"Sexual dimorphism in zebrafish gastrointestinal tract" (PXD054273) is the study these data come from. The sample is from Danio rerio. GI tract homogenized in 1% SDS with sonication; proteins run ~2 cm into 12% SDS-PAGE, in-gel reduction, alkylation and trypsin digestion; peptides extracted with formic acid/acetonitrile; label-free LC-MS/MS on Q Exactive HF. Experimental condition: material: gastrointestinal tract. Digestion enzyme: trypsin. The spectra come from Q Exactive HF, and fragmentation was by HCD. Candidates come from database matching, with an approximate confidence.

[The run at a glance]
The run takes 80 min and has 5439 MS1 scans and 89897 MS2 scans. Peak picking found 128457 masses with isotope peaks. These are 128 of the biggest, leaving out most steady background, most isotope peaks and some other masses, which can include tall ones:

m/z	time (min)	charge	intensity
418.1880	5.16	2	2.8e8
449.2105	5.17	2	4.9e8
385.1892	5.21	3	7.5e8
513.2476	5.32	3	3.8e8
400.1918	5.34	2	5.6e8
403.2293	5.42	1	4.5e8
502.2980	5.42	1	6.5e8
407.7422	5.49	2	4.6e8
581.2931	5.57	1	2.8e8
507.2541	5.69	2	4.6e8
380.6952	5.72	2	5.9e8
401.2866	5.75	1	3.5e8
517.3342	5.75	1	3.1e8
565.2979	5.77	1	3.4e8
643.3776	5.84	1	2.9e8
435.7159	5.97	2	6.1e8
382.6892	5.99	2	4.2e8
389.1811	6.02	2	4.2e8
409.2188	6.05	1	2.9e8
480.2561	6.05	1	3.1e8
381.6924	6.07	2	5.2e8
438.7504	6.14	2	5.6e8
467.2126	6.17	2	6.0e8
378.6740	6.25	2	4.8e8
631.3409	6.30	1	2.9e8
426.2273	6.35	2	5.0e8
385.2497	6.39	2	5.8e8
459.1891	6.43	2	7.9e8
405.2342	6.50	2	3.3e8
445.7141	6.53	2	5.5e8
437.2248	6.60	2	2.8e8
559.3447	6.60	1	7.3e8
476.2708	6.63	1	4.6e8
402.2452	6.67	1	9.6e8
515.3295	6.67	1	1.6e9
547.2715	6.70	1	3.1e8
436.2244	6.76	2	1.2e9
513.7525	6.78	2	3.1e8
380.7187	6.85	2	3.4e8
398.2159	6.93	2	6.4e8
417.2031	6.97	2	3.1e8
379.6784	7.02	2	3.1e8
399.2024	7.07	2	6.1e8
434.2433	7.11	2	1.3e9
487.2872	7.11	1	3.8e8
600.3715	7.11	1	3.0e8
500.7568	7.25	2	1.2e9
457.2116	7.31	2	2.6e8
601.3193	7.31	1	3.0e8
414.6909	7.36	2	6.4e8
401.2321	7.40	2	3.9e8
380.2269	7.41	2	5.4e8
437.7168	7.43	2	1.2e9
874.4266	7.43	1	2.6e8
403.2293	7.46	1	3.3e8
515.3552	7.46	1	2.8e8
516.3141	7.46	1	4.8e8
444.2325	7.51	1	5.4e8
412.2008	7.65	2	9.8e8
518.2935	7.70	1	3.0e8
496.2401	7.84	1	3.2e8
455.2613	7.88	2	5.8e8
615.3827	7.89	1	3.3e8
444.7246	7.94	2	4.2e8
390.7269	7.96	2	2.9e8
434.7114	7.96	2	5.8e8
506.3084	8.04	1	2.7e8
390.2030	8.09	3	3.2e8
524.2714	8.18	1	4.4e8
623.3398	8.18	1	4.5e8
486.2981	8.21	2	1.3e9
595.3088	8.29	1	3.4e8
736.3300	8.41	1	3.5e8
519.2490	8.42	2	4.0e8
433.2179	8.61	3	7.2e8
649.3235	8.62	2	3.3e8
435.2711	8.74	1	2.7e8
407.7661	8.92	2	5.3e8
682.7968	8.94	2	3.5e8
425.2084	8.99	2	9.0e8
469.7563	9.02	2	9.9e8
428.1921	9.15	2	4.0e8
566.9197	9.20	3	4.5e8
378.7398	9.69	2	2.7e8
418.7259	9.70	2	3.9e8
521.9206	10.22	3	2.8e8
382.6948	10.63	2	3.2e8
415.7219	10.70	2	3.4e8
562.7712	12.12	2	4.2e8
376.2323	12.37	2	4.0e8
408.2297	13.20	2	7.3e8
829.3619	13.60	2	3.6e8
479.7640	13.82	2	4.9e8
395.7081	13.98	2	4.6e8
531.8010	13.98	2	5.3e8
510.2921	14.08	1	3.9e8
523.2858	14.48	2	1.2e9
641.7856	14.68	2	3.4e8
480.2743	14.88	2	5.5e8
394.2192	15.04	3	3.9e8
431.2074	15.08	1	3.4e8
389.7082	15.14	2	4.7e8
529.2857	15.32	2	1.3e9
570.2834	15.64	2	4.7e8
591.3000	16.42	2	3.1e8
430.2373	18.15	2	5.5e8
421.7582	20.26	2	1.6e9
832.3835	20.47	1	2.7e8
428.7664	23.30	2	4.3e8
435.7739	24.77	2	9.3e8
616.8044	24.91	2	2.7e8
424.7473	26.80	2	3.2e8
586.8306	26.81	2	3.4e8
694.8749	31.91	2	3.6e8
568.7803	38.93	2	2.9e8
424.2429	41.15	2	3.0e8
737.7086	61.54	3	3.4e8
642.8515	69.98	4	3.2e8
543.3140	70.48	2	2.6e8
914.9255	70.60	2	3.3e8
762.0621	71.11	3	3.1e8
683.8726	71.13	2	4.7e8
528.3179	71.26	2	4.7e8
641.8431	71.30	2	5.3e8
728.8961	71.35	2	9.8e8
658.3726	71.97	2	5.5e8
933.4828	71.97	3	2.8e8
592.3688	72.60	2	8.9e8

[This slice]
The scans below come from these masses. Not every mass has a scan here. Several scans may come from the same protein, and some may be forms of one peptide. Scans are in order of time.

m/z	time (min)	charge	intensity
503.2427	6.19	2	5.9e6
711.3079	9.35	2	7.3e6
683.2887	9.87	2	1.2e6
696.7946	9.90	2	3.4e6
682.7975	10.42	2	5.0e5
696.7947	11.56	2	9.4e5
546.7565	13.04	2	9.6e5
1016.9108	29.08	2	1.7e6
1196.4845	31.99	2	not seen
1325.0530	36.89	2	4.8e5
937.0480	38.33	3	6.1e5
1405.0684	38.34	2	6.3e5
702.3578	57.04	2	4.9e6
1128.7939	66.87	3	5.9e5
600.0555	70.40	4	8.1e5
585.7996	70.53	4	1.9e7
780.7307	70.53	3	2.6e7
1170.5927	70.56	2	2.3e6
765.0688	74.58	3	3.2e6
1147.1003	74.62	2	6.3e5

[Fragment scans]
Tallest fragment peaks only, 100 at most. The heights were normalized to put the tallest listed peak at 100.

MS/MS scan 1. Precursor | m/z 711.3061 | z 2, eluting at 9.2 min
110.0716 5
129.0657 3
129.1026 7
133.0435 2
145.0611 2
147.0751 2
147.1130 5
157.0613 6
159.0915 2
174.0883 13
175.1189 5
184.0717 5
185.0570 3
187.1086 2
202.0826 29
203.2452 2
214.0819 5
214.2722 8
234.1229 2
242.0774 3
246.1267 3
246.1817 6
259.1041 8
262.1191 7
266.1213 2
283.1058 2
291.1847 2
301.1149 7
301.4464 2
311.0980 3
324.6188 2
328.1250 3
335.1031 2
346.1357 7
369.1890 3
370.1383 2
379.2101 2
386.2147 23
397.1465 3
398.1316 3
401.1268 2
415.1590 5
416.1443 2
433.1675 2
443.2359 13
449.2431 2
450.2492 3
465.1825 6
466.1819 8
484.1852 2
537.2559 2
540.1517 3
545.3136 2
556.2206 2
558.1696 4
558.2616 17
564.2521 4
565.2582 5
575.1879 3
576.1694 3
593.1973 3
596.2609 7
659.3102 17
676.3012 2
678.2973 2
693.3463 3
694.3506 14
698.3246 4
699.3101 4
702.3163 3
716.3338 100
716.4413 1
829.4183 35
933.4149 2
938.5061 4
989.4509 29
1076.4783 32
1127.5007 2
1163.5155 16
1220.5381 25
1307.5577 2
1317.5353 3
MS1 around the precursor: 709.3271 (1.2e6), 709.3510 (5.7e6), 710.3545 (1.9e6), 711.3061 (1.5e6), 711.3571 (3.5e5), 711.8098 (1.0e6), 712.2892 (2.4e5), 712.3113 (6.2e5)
Assignment: NSGSSC[Carbamidomethyl]IGTD[Carbamidomethyl]PNR
Est. probability: 75%
Other candidates: other, probability 25%
Protein: Carboxypeptidase B (cpb1, F1QJN9), if the peptide is right
Fragment annotation: imm C(cam) = 133.0435; int(SG) = 145.0611; a(2) = 174.0883; y(1) = 175.1189; b(2)-H2O = 184.0717; b(2)-NH3 = 185.0570; b(2) = 202.0826; b(3)-NH3 = 242.0774; b(3) = 259.1041; b(4)-H2O = 328.1250; int(SSC[Carbamidomethyl]) = 335.1031; b(4) = 346.1357; y(3)-NH3 = 369.1890; y(3) = 386.2147; b(5)-H2O = 415.1590; b(5)-NH3 = 416.1443; b(5) = 433.1675; y(4) = 558.2616; b(6)-H2O = 575.1879; b(6)-NH3 = 576.1694; b(6) = 593.1973; y(5) = 659.3102; y(6)-H2O = 698.3246; y(6)-NH3 = 699.3101; y(6) = 716.3338; y(7) = 829.4183; y(8) = 989.4509; y(9) = 1076.4783; y(10) = 1163.5155; y(11) = 1220.5381; y(12) = 1307.5577

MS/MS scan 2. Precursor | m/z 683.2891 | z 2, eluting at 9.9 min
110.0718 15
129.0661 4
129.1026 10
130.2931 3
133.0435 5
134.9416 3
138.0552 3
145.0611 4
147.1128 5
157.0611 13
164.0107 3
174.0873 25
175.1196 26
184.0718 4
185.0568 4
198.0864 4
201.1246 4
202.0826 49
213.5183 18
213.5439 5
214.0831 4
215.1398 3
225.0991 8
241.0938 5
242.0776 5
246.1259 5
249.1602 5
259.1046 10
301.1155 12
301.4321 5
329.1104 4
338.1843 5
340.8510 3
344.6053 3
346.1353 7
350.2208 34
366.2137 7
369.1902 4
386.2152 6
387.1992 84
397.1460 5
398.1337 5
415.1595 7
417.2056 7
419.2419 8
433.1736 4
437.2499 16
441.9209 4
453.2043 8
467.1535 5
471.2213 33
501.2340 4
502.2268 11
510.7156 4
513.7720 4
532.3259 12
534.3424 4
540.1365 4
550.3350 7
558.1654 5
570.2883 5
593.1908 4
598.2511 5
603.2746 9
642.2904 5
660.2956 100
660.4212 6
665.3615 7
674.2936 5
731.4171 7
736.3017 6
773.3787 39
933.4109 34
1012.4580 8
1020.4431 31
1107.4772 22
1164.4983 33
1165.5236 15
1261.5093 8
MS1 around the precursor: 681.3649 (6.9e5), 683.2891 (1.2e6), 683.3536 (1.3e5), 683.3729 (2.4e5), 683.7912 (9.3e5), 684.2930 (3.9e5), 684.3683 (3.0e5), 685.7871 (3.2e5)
Assignment: NSGSSC[Carbamidomethyl]IGTDPN[Deamidated]R
Est. probability: 98%
Other candidates: -
Protein: Carboxypeptidase B (cpb1, F1QJN9)
Fragment annotation: imm C(cam) = 133.0435; int(SG) = 145.0611; a(2) = 174.0873; y(1) = 175.1196; b(2)-H2O = 184.0718; b(2)-NH3 = 185.0568; b(2) = 202.0826; b(3)-H2O = 241.0938; b(3)-NH3 = 242.0776; b(3) = 259.1046; b(4)-NH3 = 329.1104; b(4) = 346.1353; y(3)-H2O = 369.1902; y(3) = 387.1992; b(5)-H2O = 415.1595; y(4) = 502.2268; y(5) = 603.2746; y(6)-H2O = 642.2904; y(6) = 660.2956; y(7) = 773.3787; y(8) = 933.4109; y(9) = 1020.4431; y(10) = 1107.4772; y(11) = 1164.4983

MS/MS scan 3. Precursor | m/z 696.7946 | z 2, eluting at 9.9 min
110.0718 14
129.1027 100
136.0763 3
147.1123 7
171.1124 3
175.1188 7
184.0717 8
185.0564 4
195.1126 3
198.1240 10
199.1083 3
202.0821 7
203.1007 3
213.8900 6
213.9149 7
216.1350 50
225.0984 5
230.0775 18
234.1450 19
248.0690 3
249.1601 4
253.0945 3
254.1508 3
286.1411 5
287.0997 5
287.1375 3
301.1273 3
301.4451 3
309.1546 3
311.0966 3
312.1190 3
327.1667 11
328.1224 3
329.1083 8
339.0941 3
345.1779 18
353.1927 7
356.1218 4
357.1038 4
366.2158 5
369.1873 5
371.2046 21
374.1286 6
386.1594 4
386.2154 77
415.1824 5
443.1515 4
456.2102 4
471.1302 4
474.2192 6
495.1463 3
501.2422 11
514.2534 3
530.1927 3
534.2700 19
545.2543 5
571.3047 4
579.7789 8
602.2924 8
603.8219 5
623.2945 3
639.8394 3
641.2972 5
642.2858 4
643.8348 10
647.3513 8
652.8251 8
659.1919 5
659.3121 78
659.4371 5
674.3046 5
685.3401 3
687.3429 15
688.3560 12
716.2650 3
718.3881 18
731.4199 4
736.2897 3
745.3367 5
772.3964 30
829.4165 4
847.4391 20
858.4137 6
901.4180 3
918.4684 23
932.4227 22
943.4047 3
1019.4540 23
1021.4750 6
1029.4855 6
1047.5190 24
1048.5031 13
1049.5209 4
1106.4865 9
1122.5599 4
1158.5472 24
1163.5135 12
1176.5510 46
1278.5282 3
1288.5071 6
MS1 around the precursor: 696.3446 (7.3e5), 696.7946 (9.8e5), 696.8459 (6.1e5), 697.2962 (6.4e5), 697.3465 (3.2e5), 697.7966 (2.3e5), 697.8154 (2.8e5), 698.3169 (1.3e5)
Assignment: [Formyl]-NSGSSC[Carbamidomethyl]IGTDPNR
Est. probability: 70%
Other candidates: NS[Formyl]GSSC[Carbamidomethyl]IGTDPNR, probability 20%
Protein: Carboxypeptidase B (cpb1, F1QJN9)
Fragment annotation (first sequence): y(1) = 175.1188; a(2) = 202.0821; b(2) = 230.0775; b(3) = 287.0997; b(4)-H2O = 356.1218; b(4)-NH3 = 357.1038; y(3)-NH3 = 369.1873; b(4) = 374.1286; y(3) = 386.2154; b(5)-H2O = 443.1515; y(4) = 501.2422; y(5) = 602.2924; y(6)-H2O = 641.2972; y(6)-NH3 = 642.2858; y(6) = 659.3121; b(7)-H2O = 716.2650; y(7) = 772.3964; y(8) = 932.4227; y(9) = 1019.4540; y(10) = 1106.4865; y(11) = 1163.5135

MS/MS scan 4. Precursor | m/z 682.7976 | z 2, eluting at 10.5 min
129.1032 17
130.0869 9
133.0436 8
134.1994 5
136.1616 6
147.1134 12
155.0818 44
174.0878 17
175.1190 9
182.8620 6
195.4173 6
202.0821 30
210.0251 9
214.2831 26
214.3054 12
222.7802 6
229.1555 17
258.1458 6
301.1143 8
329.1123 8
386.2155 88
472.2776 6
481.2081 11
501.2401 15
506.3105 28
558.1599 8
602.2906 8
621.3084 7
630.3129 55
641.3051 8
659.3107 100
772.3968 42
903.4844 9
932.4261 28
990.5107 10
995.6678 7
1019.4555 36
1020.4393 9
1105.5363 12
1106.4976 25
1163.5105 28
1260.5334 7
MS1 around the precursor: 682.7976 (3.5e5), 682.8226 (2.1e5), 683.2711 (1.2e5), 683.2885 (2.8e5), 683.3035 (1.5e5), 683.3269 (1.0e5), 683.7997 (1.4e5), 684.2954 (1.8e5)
Relative to scan 2, this peptide measures about 0.98 Da lighter. Recurring here: scan 2's b(2) and y(1). Shifted by that mass: that scan's y(3) to 386.2155, y(4) to 501.2401, y(5) to 602.2906, y(6) to 659.3107, y(7) to 772.3968.
Assignment: NSGSSC[Carbamidomethyl]IGTDPNR
Est. probability: 99%
Other candidates: -
Protein: Carboxypeptidase B (cpb1, F1QJN9)
Fragment annotation: imm C(cam) = 133.0436; a(2) = 174.0878; y(1) = 175.1190; b(2) = 202.0821; b(4)-NH3 = 329.1123; y(3) = 386.2155; y(4) = 501.2401; y(5) = 602.2906; y(6)-H2O = 641.3051; y(6) = 659.3107; y(7) = 772.3968; y(8) = 932.4261; y(9) = 1019.4555; y(10) = 1106.4976; y(11) = 1163.5105

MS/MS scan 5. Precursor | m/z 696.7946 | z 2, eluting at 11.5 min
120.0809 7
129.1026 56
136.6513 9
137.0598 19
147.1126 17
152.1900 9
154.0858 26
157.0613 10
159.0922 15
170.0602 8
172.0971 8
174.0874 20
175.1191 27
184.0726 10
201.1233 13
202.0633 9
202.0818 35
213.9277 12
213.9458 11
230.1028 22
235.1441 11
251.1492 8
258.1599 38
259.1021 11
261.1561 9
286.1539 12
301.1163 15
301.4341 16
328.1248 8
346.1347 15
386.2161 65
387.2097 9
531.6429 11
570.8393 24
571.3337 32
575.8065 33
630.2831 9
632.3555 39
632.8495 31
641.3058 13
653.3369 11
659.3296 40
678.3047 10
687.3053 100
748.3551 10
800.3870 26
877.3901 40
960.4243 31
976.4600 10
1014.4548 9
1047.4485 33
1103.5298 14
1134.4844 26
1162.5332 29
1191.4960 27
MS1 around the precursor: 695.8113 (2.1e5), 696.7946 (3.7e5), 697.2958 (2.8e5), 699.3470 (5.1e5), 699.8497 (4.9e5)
Compared with scan 4, this peptide measures about 27.99 Da heavier. The peaks in common include that scan's b(2), y(1) and y(3). Shifted by that mass: scan 4's y(5) to 630.2831, y(6) to 687.3053, y(7) to 800.3870, y(8) to 960.4243, y(9) to 1047.4485.
Assignment: NSGSSC[Carbamidomethyl]IGT[Formyl]DPNR
Est. probability: 90%
Other candidates: -
Protein: Carboxypeptidase B (cpb1, F1QJN9)
Fragment annotation: a(2) = 174.0874; y(1) = 175.1191; b(2)-H2O = 184.0726; b(2) = 202.0818; b(3) = 259.1021; b(4)-H2O = 328.1248; b(4) = 346.1347; y(3) = 386.2161; y(5) = 630.2831; y(6) = 687.3053; y(7) = 800.3870; y(8) = 960.4243; y(9) = 1047.4485; y(10) = 1134.4844; y(11) = 1191.4960

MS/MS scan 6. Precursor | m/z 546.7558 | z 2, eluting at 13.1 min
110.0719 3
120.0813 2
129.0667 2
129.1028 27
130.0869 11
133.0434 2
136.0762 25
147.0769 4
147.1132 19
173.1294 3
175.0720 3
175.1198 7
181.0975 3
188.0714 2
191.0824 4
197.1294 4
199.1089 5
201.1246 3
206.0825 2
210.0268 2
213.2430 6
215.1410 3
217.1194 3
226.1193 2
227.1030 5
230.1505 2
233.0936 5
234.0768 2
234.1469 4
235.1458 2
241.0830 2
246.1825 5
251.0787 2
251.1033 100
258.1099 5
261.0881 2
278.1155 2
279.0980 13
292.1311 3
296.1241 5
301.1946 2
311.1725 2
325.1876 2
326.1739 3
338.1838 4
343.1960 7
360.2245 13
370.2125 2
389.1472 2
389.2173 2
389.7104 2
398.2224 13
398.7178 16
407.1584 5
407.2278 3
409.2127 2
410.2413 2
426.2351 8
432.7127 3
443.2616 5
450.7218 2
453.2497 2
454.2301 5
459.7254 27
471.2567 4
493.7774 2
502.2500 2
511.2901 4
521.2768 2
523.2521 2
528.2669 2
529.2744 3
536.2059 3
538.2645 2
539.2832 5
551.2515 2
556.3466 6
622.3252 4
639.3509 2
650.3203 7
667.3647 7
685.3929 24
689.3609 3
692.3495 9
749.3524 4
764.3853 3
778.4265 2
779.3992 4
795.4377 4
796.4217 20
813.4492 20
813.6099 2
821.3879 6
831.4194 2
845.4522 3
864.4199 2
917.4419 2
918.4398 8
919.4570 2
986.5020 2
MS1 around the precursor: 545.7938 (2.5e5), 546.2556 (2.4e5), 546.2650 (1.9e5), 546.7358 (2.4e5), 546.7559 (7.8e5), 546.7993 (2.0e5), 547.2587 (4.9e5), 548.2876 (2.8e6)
Assignment: SSPESEIESK
Est. probability: 99%
Other candidates: -
Protein: Carboxypeptidase B (cpb1, F1QJN9)
Fragment annotation: y(1)-H2O = 129.1028; y(1)-NH3 = 130.0869; a(2) = 147.0769; y(1) = 147.1132; b(2) = 175.0720; y(2)-NH3 = 217.1194; y(2) = 234.1469; y(8)-H2O++ = 450.7218; y(8)++ = 459.7254; y(6) = 692.3495; y(7) = 821.3879; y(8) = 918.4398

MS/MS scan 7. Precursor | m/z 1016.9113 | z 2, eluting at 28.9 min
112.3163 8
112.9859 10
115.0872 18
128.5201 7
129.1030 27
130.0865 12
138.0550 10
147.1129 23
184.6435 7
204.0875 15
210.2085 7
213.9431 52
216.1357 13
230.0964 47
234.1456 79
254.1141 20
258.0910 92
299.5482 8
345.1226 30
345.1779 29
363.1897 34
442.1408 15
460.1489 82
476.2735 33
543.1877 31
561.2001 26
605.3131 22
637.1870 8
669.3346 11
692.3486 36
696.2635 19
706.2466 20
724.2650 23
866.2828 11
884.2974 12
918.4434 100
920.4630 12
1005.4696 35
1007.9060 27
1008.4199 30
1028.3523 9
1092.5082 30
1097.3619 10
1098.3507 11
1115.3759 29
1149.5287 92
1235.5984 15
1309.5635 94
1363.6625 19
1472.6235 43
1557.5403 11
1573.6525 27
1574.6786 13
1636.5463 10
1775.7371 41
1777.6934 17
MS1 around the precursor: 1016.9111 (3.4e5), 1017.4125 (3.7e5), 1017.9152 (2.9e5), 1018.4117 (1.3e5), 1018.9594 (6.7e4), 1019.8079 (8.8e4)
Relative to scan 6, the neutral mass is about 940.31 Da heavier. Shared peaks include that scan's y(1), y(2), y(6) and y(8). Shifted by that mass: scan 6's b(2) to 1115.3759 (b(10) here).
Assignment: PC[Carbamidomethyl]SDTYC[Carbamidomethyl]GSSPESEIESK
Est. probability: 99%
Other candidates: -
Protein: Carboxypeptidase B (cpb1, F1QJN9)
Fragment annotation: y(1)-H2O = 129.1030; y(1)-NH3 = 130.0865; y(1) = 147.1129; y(2)-H2O = 216.1357; a(2) = 230.0964; y(2) = 234.1456; b(2) = 258.0910; b(3) = 345.1226; y(3)-H2O = 345.1779; y(3) = 363.1897; b(4)-H2O = 442.1408; b(4) = 460.1489; y(4) = 476.2735; b(5)-H2O = 543.1877; b(5) = 561.2001; y(5) = 605.3131; y(6) = 692.3486; a(6) = 696.2635; b(6)-H2O = 706.2466; b(6) = 724.2650; b(7)-H2O = 866.2828; b(7) = 884.2974; y(8) = 918.4434; y(9) = 1005.4696; parent-H2O++ = 1007.9060; b(9) = 1028.3523; y(10) = 1092.5082; b(10)-H2O = 1097.3619; b(10) = 1115.3759; y(11) = 1149.5287; y(12) = 1309.5635; y(13) = 1472.6235; b(14) = 1557.5403; y(14) = 1573.6525; y(16) = 1775.7371

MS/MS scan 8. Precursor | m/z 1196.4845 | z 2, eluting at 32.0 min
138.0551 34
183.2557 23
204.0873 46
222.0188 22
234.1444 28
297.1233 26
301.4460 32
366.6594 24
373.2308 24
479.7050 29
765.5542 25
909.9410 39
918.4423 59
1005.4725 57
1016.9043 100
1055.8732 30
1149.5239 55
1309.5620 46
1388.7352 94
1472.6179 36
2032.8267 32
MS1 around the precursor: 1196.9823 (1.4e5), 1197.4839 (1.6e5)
Relative to scan 7, this peptide measures about 359.15 Da heavier. The peaks in common include that scan's y(2), y(8), y(9), y(11), y(12) and y(13).
Assignment: ASSNPC[Carbamidomethyl]SDTYC[Carbamidomethyl]GSSPESEIESK
Est. probability: 90%
Other candidates: -
Protein: Carboxypeptidase B (cpb1, F1QJN9)
Fragment annotation: y(2) = 234.1444; y(8) = 918.4423; y(9) = 1005.4725; y(18)++ = 1016.9043; y(11) = 1149.5239; y(12) = 1309.5620; y(13) = 1472.6179; y(18) = 2032.8267

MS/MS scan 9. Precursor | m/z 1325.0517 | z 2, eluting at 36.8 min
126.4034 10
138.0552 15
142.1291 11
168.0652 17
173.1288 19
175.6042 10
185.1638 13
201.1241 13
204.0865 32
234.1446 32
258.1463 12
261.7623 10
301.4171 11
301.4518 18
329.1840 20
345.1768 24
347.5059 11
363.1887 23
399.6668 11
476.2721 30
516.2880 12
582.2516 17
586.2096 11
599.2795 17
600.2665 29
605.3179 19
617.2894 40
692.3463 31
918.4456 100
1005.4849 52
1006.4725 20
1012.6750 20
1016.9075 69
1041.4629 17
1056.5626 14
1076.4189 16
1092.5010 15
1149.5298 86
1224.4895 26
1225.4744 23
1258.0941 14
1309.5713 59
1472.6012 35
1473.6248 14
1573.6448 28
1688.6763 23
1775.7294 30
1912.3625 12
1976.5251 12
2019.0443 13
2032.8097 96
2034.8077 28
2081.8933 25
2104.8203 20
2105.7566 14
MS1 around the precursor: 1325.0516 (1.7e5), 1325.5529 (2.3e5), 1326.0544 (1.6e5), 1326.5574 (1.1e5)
Against scan 8, this peptide measures about 257.13 Da heavier. Recurring here: scan 8's y(2), y(8), y(9), y(11), y(12), y(13), y(18) and y(18)++.
Assignment: TVGASSNPC[Carbamidomethyl]SDTYC[Carbamidomethyl]GSSPESEIESK
Est. probability: 99%
Other candidates: -
Protein: Carboxypeptidase B (cpb1, F1QJN9)
Fragment annotation: a(2) = 173.1288; b(2) = 201.1241; y(2) = 234.1446; b(3) = 258.1463; b(4) = 329.1840; y(3)-H2O = 345.1768; y(3) = 363.1887; y(4) = 476.2721; b(7)-H2O = 599.2795; b(7)-NH3 = 600.2665; y(5) = 605.3179; b(7) = 617.2894; y(6) = 692.3463; y(8) = 918.4456; y(9) = 1005.4849; y(18)++ = 1016.9075; b(11) = 1076.4189; y(10) = 1092.5010; y(11) = 1149.5298; y(12) = 1309.5713; y(13) = 1472.6012; y(14) = 1573.6448; y(15) = 1688.6763; y(16) = 1775.7294; y(18) = 2032.8097

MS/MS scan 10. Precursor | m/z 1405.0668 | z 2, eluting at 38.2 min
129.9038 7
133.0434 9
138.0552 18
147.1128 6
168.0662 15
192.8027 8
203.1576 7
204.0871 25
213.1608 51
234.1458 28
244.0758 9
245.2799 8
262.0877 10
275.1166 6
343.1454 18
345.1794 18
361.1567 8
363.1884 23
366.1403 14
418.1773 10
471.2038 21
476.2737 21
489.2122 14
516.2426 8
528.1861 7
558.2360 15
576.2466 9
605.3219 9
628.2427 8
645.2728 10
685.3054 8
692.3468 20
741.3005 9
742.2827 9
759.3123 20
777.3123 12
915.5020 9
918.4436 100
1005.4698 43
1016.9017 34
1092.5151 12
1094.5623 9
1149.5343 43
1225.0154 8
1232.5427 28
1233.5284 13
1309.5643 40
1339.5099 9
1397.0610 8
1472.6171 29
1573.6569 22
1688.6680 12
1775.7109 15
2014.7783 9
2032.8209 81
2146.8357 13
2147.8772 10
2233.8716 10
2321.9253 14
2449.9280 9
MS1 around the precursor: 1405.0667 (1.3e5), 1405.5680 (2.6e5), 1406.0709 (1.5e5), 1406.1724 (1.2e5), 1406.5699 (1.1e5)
Relative to scan 9, this peptide measures about 160.03 Da heavier. The peaks in common include that scan's y(11), y(12), y(13), y(14), y(15), y(16), y(18) and y(18)++. Moved by the same mass: that scan's b(2) to 361.1567 (b(3) here), b(3) to 418.1773 (b(4) here), b(4) to 489.2122 (b(5) here), b(7) to 777.3123 (b(8) here).
Assignment: C[Carbamidomethyl]TVGASSNPC[Carbamidomethyl]SDTYC[Carbamidomethyl]GSSPESEIESK
Est. probability: 99%
Other candidates: -
Protein: Carboxypeptidase B (cpb1, F1QJN9)
Fragment annotation: a(1) = 133.0434; y(1) = 147.1128; y(2) = 234.1458; b(2)-H2O = 244.0758; b(2) = 262.0877; b(3)-H2O = 343.1454; y(3)-H2O = 345.1794; b(3) = 361.1567; y(3) = 363.1884; b(4) = 418.1773; b(5)-H2O = 471.2038; y(4) = 476.2737; b(5) = 489.2122; b(6)-H2O = 558.2360; b(6) = 576.2466; y(5) = 605.3219; b(7)-H2O = 645.2728; int(PESEIE) = 685.3054; y(6) = 692.3468; b(8)-H2O = 759.3123; b(8) = 777.3123; y(8) = 918.4436; y(9) = 1005.4698; y(18)++ = 1016.9017; y(10) = 1092.5151; y(11) = 1149.5343; y(23)++ = 1225.0154; y(12) = 1309.5643; y(13) = 1472.6171; y(14) = 1573.6569; y(15) = 1688.6680; y(16) = 1775.7109; y(18)-H2O = 2014.7783; y(18) = 2032.8209; y(19) = 2146.8357; y(20) = 2233.8716

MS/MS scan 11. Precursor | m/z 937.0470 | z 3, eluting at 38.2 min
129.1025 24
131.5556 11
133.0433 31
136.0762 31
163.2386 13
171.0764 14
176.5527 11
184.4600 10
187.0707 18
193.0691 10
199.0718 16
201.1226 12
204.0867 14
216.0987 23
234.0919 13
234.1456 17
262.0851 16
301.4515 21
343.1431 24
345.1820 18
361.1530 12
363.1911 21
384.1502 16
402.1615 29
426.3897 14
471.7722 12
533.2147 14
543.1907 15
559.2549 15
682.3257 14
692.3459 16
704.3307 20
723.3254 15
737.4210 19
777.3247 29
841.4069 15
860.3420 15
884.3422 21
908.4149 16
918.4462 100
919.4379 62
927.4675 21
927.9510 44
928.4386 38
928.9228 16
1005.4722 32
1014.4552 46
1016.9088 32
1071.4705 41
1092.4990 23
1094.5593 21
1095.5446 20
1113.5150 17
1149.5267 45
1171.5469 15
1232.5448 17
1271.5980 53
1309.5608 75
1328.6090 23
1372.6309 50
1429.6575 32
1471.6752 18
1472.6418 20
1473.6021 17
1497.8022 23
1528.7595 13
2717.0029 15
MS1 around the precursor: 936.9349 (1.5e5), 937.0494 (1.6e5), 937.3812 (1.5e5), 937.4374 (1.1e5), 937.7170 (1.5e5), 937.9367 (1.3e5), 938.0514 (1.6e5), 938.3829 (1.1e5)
Same neutral mass as scan 10, in a different charge state and at about the same time. Shared peaks include that scan's y(6), y(8), y(9), y(10), y(11), y(12), y(13) and y(18)++.
Assignment: C[Carbamidomethyl]TVGASSNPC[Carbamidomethyl]SDTYC[Carbamidomethyl]GSSPESEIESK
Est. probability: 90%
Other candidates: -
Protein: Carboxypeptidase B (cpb1, F1QJN9)
Fragment annotation: y(1)-H2O = 129.1025; a(1) = 133.0433; imm Y = 136.0762; int(GAS) = 216.0987; a(2) = 234.0919; y(2) = 234.1456; b(2) = 262.0851; b(3)-H2O = 343.1431; y(3)-H2O = 345.1820; b(3) = 361.1530; y(3) = 363.1911; y(6) = 692.3459; b(8) = 777.3247; y(8) = 918.4462; y(9) = 1005.4722; y(18)++ = 1016.9088; y(10) = 1092.4990; y(11) = 1149.5267; y(12) = 1309.5608; y(13) = 1472.6418

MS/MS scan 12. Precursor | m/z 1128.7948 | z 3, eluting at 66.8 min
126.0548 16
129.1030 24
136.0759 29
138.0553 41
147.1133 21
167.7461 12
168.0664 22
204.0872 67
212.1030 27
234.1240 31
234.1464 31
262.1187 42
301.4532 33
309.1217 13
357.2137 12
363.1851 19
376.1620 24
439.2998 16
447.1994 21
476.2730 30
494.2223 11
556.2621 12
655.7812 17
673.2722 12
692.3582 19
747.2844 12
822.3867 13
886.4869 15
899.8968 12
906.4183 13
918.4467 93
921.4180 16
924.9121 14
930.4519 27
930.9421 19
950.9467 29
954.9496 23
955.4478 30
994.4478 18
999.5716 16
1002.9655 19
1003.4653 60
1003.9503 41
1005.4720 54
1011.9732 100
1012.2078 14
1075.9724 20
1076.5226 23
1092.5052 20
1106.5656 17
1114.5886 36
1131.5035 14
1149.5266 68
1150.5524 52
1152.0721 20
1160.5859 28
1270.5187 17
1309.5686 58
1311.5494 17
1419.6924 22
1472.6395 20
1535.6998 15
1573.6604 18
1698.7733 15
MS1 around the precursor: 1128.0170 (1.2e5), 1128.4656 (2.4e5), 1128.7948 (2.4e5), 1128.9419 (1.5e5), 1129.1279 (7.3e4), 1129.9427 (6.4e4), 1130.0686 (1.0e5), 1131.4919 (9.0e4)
Relative to scan 11, the neutral mass is about 575.24 Da heavier. Shared peaks include scan 11's y(3), y(6), y(8), y(9), y(10), y(11), y(12) and y(13).
Assignment: FNAGWC[Carbamidomethyl]TVGASSNPC[Carbamidomethyl]SDTYC[Carbamidomethyl]GSSPESEIESK
Est. probability: 90%
Other candidates: -
Protein: Carboxypeptidase B (cpb1, F1QJN9)
Fragment annotation: y(1)-H2O = 129.1030; imm Y = 136.0759; y(1) = 147.1133; a(2) = 234.1240; y(2) = 234.1464; b(2) = 262.1187; y(3) = 363.1851; y(4) = 476.2730; int(PESEI) = 556.2621; y(6) = 692.3582; y(8) = 918.4467; y(9) = 1005.4720; y(10) = 1092.5052; y(11)-H2O = 1131.5035; y(11) = 1149.5266; y(12) = 1309.5686; y(13) = 1472.6395; y(14) = 1573.6604

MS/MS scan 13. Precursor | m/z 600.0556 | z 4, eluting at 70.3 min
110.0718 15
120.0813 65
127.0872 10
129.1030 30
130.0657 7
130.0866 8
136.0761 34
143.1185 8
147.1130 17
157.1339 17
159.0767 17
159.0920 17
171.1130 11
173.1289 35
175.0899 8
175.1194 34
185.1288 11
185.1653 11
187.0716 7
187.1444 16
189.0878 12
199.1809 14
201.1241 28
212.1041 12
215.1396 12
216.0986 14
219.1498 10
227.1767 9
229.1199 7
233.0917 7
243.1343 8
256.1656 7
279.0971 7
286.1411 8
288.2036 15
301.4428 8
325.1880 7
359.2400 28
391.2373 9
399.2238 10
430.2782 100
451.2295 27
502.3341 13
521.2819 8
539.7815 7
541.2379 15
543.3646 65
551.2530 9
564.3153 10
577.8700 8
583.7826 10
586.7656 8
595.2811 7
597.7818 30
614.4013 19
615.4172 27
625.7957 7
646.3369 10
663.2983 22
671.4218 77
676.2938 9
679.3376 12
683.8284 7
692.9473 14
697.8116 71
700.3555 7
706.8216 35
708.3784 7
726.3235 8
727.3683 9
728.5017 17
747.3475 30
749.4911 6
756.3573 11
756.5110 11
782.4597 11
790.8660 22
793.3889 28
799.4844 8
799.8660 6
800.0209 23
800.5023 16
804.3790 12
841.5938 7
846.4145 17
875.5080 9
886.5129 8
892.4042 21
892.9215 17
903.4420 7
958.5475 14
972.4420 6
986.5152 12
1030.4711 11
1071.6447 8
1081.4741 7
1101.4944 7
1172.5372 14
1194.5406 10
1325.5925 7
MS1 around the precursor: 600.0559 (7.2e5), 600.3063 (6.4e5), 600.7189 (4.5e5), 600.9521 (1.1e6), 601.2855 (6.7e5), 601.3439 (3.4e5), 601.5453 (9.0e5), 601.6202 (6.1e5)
Assignment: YDLAAH[Carbamidomethyl]HSELMSVSQGAIAALR
Est. probability: 30%
Other candidates: YDLAAHH[Carbamidomethyl]SELMSVSQGAIAALR, probability 30%; YDLAAHHSE[Carbamidomethyl]LMSVSQGAIAALR, probability 10%; other, probability 30%
Protein: Carboxypeptidase B (cpb1, F1QJN9), if the peptide is right
Fragment annotation (first sequence): imm H = 110.0718; imm Y = 136.0761; int(LA-CO) = 157.1339; y(1) = 175.1194; int(LA) = 185.1288; int(DL-CO) = 201.1241; int(EL-CO) = 215.1396; int(SQ) = 216.0986; int(DL) = 229.1199; int(EL) = 243.1343; int(LAA) = 256.1656; b(2) = 279.0971; y(2) = 288.2036; y(3) = 359.2400; y(4) = 430.2782; b(9)++ = 541.2379; y(5) = 543.3646; b(16)+++ = 595.2811; b(10)++ = 597.7818; y(6) = 614.4013; b(11)++ = 663.2983; y(7) = 671.4218; b(12)-H2O++ = 697.8116; b(12)++ = 706.8216; b(13)-H2O++ = 747.3475; b(13)++ = 756.3573; y(8)-NH3 = 782.4597; b(14)-H2O++ = 790.8660; y(8) = 799.4844; b(14)++ = 799.8660; y(9) = 886.5129; b(16)++ = 892.4042; b(9) = 1081.4741; b(10) = 1194.5406; b(11) = 1325.5925

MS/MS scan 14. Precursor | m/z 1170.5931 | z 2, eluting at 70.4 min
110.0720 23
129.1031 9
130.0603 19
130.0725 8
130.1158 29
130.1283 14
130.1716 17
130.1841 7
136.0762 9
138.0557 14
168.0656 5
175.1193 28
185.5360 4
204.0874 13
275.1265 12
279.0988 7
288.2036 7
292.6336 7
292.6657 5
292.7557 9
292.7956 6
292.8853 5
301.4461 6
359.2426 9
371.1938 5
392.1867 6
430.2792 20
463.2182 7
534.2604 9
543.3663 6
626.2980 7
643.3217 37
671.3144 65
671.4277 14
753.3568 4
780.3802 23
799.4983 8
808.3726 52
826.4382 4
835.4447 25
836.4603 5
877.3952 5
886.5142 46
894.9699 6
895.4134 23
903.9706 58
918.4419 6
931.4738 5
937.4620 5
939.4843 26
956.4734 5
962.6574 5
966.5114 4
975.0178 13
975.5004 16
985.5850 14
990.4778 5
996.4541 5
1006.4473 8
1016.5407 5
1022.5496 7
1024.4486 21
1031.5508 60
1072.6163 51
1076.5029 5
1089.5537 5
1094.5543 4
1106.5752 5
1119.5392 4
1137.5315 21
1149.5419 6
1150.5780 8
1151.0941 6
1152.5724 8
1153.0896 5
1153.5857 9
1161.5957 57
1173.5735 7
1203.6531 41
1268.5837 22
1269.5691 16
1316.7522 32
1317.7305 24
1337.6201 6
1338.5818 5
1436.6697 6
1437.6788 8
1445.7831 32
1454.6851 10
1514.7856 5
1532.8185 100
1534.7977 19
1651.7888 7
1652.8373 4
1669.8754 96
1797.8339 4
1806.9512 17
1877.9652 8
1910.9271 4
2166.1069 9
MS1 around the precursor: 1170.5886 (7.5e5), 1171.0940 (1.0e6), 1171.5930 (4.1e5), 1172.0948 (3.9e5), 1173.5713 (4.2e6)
Assignment: YDLAAHHSELMSVSQGAIAALR
Est. probability: 99%
Other candidates: -
Protein: Carboxypeptidase B (cpb1, F1QJN9)
Fragment annotation: imm H = 110.0720; imm Y = 136.0762; y(1) = 175.1193; int(HH) = 275.1265; b(2) = 279.0988; y(2) = 288.2036; y(3) = 359.2426; int(DLAA) = 371.1938; b(3) = 392.1867; y(4) = 430.2792; b(4) = 463.2182; b(5) = 534.2604; y(5) = 543.3663; a(6) = 643.3217; b(6) = 671.3144; y(7) = 671.4277; a(7) = 780.3802; y(8) = 799.4983; b(7) = 808.3726; y(16)-H2O++ = 826.4382; y(16)++ = 835.4447; b(8)-H2O = 877.3952; y(9) = 886.5142; y(17)-H2O++ = 894.9699; b(8) = 895.4134; y(17)++ = 903.9706; y(18)++ = 939.4843; y(19)-NH3++ = 966.5114; y(19)++ = 975.0178; y(10) = 985.5850; a(9) = 996.4541; b(9)-H2O = 1006.4473; y(20)-H2O++ = 1022.5496; b(9) = 1024.4486; y(20)++ = 1031.5508; y(11) = 1072.6163; b(10)-H2O = 1119.5392; b(10) = 1137.5315; parent-H2O++ = 1161.5957; y(12) = 1203.6531; b(11) = 1268.5837; y(13) = 1316.7522; b(12)-H2O = 1337.6201; b(13)-H2O = 1436.6697; b(13)-H2O iso1 = 1437.6788; y(14) = 1445.7831; b(13) = 1454.6851; y(15)-H2O = 1514.7856; y(15) = 1532.8185; b(15)-H2O = 1651.7888; y(16)-NH3 = 1652.8373; y(16) = 1669.8754; b(17) = 1797.8339; y(17) = 1806.9512; y(18) = 1877.9652; b(18) = 1910.9271; b(21) = 2166.1069

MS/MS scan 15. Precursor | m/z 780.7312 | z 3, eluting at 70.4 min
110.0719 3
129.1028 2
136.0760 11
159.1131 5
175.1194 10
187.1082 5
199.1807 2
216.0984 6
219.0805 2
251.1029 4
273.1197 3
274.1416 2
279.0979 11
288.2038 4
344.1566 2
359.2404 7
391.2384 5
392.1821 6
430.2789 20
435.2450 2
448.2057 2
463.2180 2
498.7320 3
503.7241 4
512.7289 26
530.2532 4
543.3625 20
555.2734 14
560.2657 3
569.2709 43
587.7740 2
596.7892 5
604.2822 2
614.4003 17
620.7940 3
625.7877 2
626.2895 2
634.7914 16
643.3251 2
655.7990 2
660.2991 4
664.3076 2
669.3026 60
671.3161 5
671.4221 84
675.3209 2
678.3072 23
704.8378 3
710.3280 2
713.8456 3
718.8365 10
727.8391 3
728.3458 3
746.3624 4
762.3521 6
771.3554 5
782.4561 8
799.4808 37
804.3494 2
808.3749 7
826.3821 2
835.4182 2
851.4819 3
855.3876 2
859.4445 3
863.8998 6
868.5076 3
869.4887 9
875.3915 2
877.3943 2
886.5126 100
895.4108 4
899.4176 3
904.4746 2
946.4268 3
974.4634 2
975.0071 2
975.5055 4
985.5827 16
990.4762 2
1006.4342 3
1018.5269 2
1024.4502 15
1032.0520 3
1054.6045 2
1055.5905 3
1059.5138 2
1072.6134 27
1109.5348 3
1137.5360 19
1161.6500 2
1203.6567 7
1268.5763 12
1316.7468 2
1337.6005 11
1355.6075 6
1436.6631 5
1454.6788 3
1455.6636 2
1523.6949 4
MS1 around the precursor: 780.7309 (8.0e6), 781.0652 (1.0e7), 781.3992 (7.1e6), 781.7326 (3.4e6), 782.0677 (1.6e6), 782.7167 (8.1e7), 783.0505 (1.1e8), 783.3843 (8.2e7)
The same neutral mass as scan 14, at another charge and at about the same time. The peaks in common include scan 14's y(7), y(8), y(9), y(10), y(11), y(12), y(13) and y(19)++.
Assignment: YDLAAHHSELMSVSQGAIAALR
Est. probability: 99%
Other candidates: -
Protein: Carboxypeptidase B (cpb1, F1QJN9)
Fragment annotation: imm H = 110.0719; imm Y = 136.0760; int(SV-CO) = 159.1131; y(1) = 175.1194; int(SV) = 187.1082; int(SQ) = 216.0984; int(MS) = 219.0805; a(2) = 251.1029; int(SQG) = 273.1197; int(SVS) = 274.1416; b(2) = 279.0979; y(2) = 288.2038; int(SQGA) = 344.1566; y(3) = 359.2404; b(3) = 392.1821; y(4) = 430.2789; y(9)-NH3++ = 435.2450; b(8)++ = 448.2057; b(4) = 463.2180; b(9)-H2O++ = 503.7241; b(9)++ = 512.7289; y(5) = 543.3625; b(10)-H2O++ = 560.2657; b(10)++ = 569.2709; y(6) = 614.4003; b(11)-H2O++ = 625.7877; b(11)-H2O++ iso1 = 626.2895; b(11)++ = 634.7914; a(6) = 643.3251; b(12)-H2O++ = 669.3026; b(6) = 671.3161; y(7) = 671.4221; b(12)++ = 678.3072; b(13)-H2O++ = 718.8365; b(13)++ = 727.8391; b(13)++ iso1 = 728.3458; b(14)-H2O++ = 762.3521; b(14)++ = 771.3554; y(8)-NH3 = 782.4561; y(8) = 799.4808; b(7) = 808.3749; b(15)-H2O++ = 826.3821; b(16)-NH3++ = 855.3876; b(16)++ = 863.8998; y(9)-H2O = 868.5076; y(9)-NH3 = 869.4887; b(8)-H2O = 877.3943; y(9) = 886.5126; b(8) = 895.4108; b(17)++ = 899.4176; y(19)++ = 975.0071; y(19)++ iso1 = 975.5055; y(10) = 985.5827; b(9)-H2O = 1006.4342; b(9) = 1024.4502; y(11)-H2O = 1054.6045; y(11)-NH3 = 1055.5905; y(11) = 1072.6134; a(10) = 1109.5348; b(10) = 1137.5360; y(12) = 1203.6567; b(11) = 1268.5763; y(13) = 1316.7468; b(12)-H2O = 1337.6005; b(12) = 1355.6075; b(13)-H2O = 1436.6631; b(13) = 1454.6788; b(14)-H2O = 1523.6949

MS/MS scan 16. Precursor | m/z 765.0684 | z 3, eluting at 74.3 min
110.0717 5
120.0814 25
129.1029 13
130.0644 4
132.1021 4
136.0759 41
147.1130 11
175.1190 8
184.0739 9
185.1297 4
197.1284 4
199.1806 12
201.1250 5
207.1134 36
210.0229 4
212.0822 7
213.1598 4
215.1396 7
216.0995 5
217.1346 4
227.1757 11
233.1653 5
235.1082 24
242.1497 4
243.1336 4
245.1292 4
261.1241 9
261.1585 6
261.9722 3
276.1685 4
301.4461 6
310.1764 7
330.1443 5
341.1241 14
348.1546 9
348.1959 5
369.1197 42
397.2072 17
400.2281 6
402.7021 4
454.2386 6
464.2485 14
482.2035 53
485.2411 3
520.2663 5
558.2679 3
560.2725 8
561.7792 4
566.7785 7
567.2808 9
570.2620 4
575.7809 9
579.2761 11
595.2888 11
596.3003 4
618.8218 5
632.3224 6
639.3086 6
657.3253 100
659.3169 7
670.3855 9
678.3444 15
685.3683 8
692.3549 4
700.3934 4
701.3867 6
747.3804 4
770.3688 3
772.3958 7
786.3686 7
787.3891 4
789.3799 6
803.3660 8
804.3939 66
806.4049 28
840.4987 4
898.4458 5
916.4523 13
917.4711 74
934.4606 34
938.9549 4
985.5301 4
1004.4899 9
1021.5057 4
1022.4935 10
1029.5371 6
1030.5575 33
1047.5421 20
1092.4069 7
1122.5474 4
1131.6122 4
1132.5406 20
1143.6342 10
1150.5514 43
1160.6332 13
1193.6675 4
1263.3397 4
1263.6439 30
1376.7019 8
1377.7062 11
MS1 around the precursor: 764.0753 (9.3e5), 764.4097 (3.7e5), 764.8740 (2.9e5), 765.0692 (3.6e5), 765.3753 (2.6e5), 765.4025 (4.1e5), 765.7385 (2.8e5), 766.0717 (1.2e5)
Assignment: AYLTVHSYSQLLLFPYSYK
Est. probability: 99%
Other candidates: -
Protein: Carboxypeptidase B (cpb1, F1QJN9)
Fragment annotation: imm H = 110.0717; imm F = 120.0814; y(1)-H2O = 129.1029; imm Y = 136.0759; y(1) = 147.1130; int(LT-H2O) = 197.1284; int(LL-CO) = 199.1806; int(TV) = 201.1250; a(2) = 207.1134; int(LT) = 215.1396; int(SQ) = 216.0995; int(FP-CO) = 217.1346; int(LL) = 227.1757; int(LF-CO) = 233.1653; b(2) = 235.1082; int(QL) = 242.1497; int(FP) = 245.1292; int(PY) = 261.1241; int(LF) = 261.1585; y(2) = 310.1764; int(PYS-H2O) = 330.1443; int(PYS) = 348.1546; b(3) = 348.1959; y(3) = 397.2072; y(6)++ = 402.7021; y(4) = 560.2725; b(10)-H2O++ = 566.7785; b(10)-H2O++ iso1 = 567.2808; b(10)++ = 575.7809; b(11)++ = 632.3224; y(5)-H2O = 639.3086; y(5) = 657.3253; b(6) = 685.3683; b(7) = 772.3958; y(6) = 804.3939; y(7) = 917.4711; b(9)-H2O = 1004.4899; b(9) = 1022.4935; y(8) = 1030.5575; b(10)-H2O = 1132.5406; y(9) = 1143.6342; b(10) = 1150.5514; b(11) = 1263.6439

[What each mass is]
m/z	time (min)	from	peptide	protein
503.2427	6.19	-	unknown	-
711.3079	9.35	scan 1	NSGSSC[Carbamidomethyl]IGTD[Carbamidomethyl]PNR (uncertain)	cpb1, if the peptide is right
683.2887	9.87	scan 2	NSGSSC[Carbamidomethyl]IGTDPN[Deamidated]R	cpb1
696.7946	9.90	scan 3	[Formyl]-NSGSSC[Carbamidomethyl]IGTDPNR (site uncertain)	cpb1
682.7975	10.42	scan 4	NSGSSC[Carbamidomethyl]IGTDPNR	cpb1
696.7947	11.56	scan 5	NSGSSC[Carbamidomethyl]IGT[Formyl]DPNR	cpb1
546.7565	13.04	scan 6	SSPESEIESK	cpb1
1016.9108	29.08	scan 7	PC[Carbamidomethyl]SDTYC[Carbamidomethyl]GSSPESEIESK	cpb1
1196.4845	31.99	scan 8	ASSNPC[Carbamidomethyl]SDTYC[Carbamidomethyl]GSSPESEIESK	cpb1
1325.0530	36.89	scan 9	TVGASSNPC[Carbamidomethyl]SDTYC[Carbamidomethyl]GSSPESEIESK	cpb1
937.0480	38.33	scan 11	C[Carbamidomethyl]TVGASSNPC[Carbamidomethyl]SDTYC[Carbamidomethyl]GSSPESEIESK	cpb1
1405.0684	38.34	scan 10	C[Carbamidomethyl]TVGASSNPC[Carbamidomethyl]SDTYC[Carbamidomethyl]GSSPESEIESK	cpb1
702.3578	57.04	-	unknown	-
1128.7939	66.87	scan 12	FNAGWC[Carbamidomethyl]TVGASSNPC[Carbamidomethyl]SDTYC[Carbamidomethyl]GSSPESEIESK	cpb1
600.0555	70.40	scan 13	YDLAAH[Carbamidomethyl]HSELMSVSQGAIAALR (only a guess)	cpb1, if the peptide is right
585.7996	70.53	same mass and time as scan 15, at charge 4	YDLAAHHSELMSVSQGAIAALR	cpb1
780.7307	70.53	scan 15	YDLAAHHSELMSVSQGAIAALR	cpb1
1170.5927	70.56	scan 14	YDLAAHHSELMSVSQGAIAALR	cpb1
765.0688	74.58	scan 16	AYLTVHSYSQLLLFPYSYK	cpb1
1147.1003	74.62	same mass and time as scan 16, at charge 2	AYLTVHSYSQLLLFPYSYK	cpb1

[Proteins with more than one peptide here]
- Scans 2, 3, 4, 5, 6, 7, 8, 9, 10, 11, 12, 14, 15 and 16: 9 peptides of Carboxypeptidase B (cpb1, F1QJN9). These scans cover residues 239-251, 253-283 and 298-338 of its 416 residues. Scans 1 and 13 may belong here too.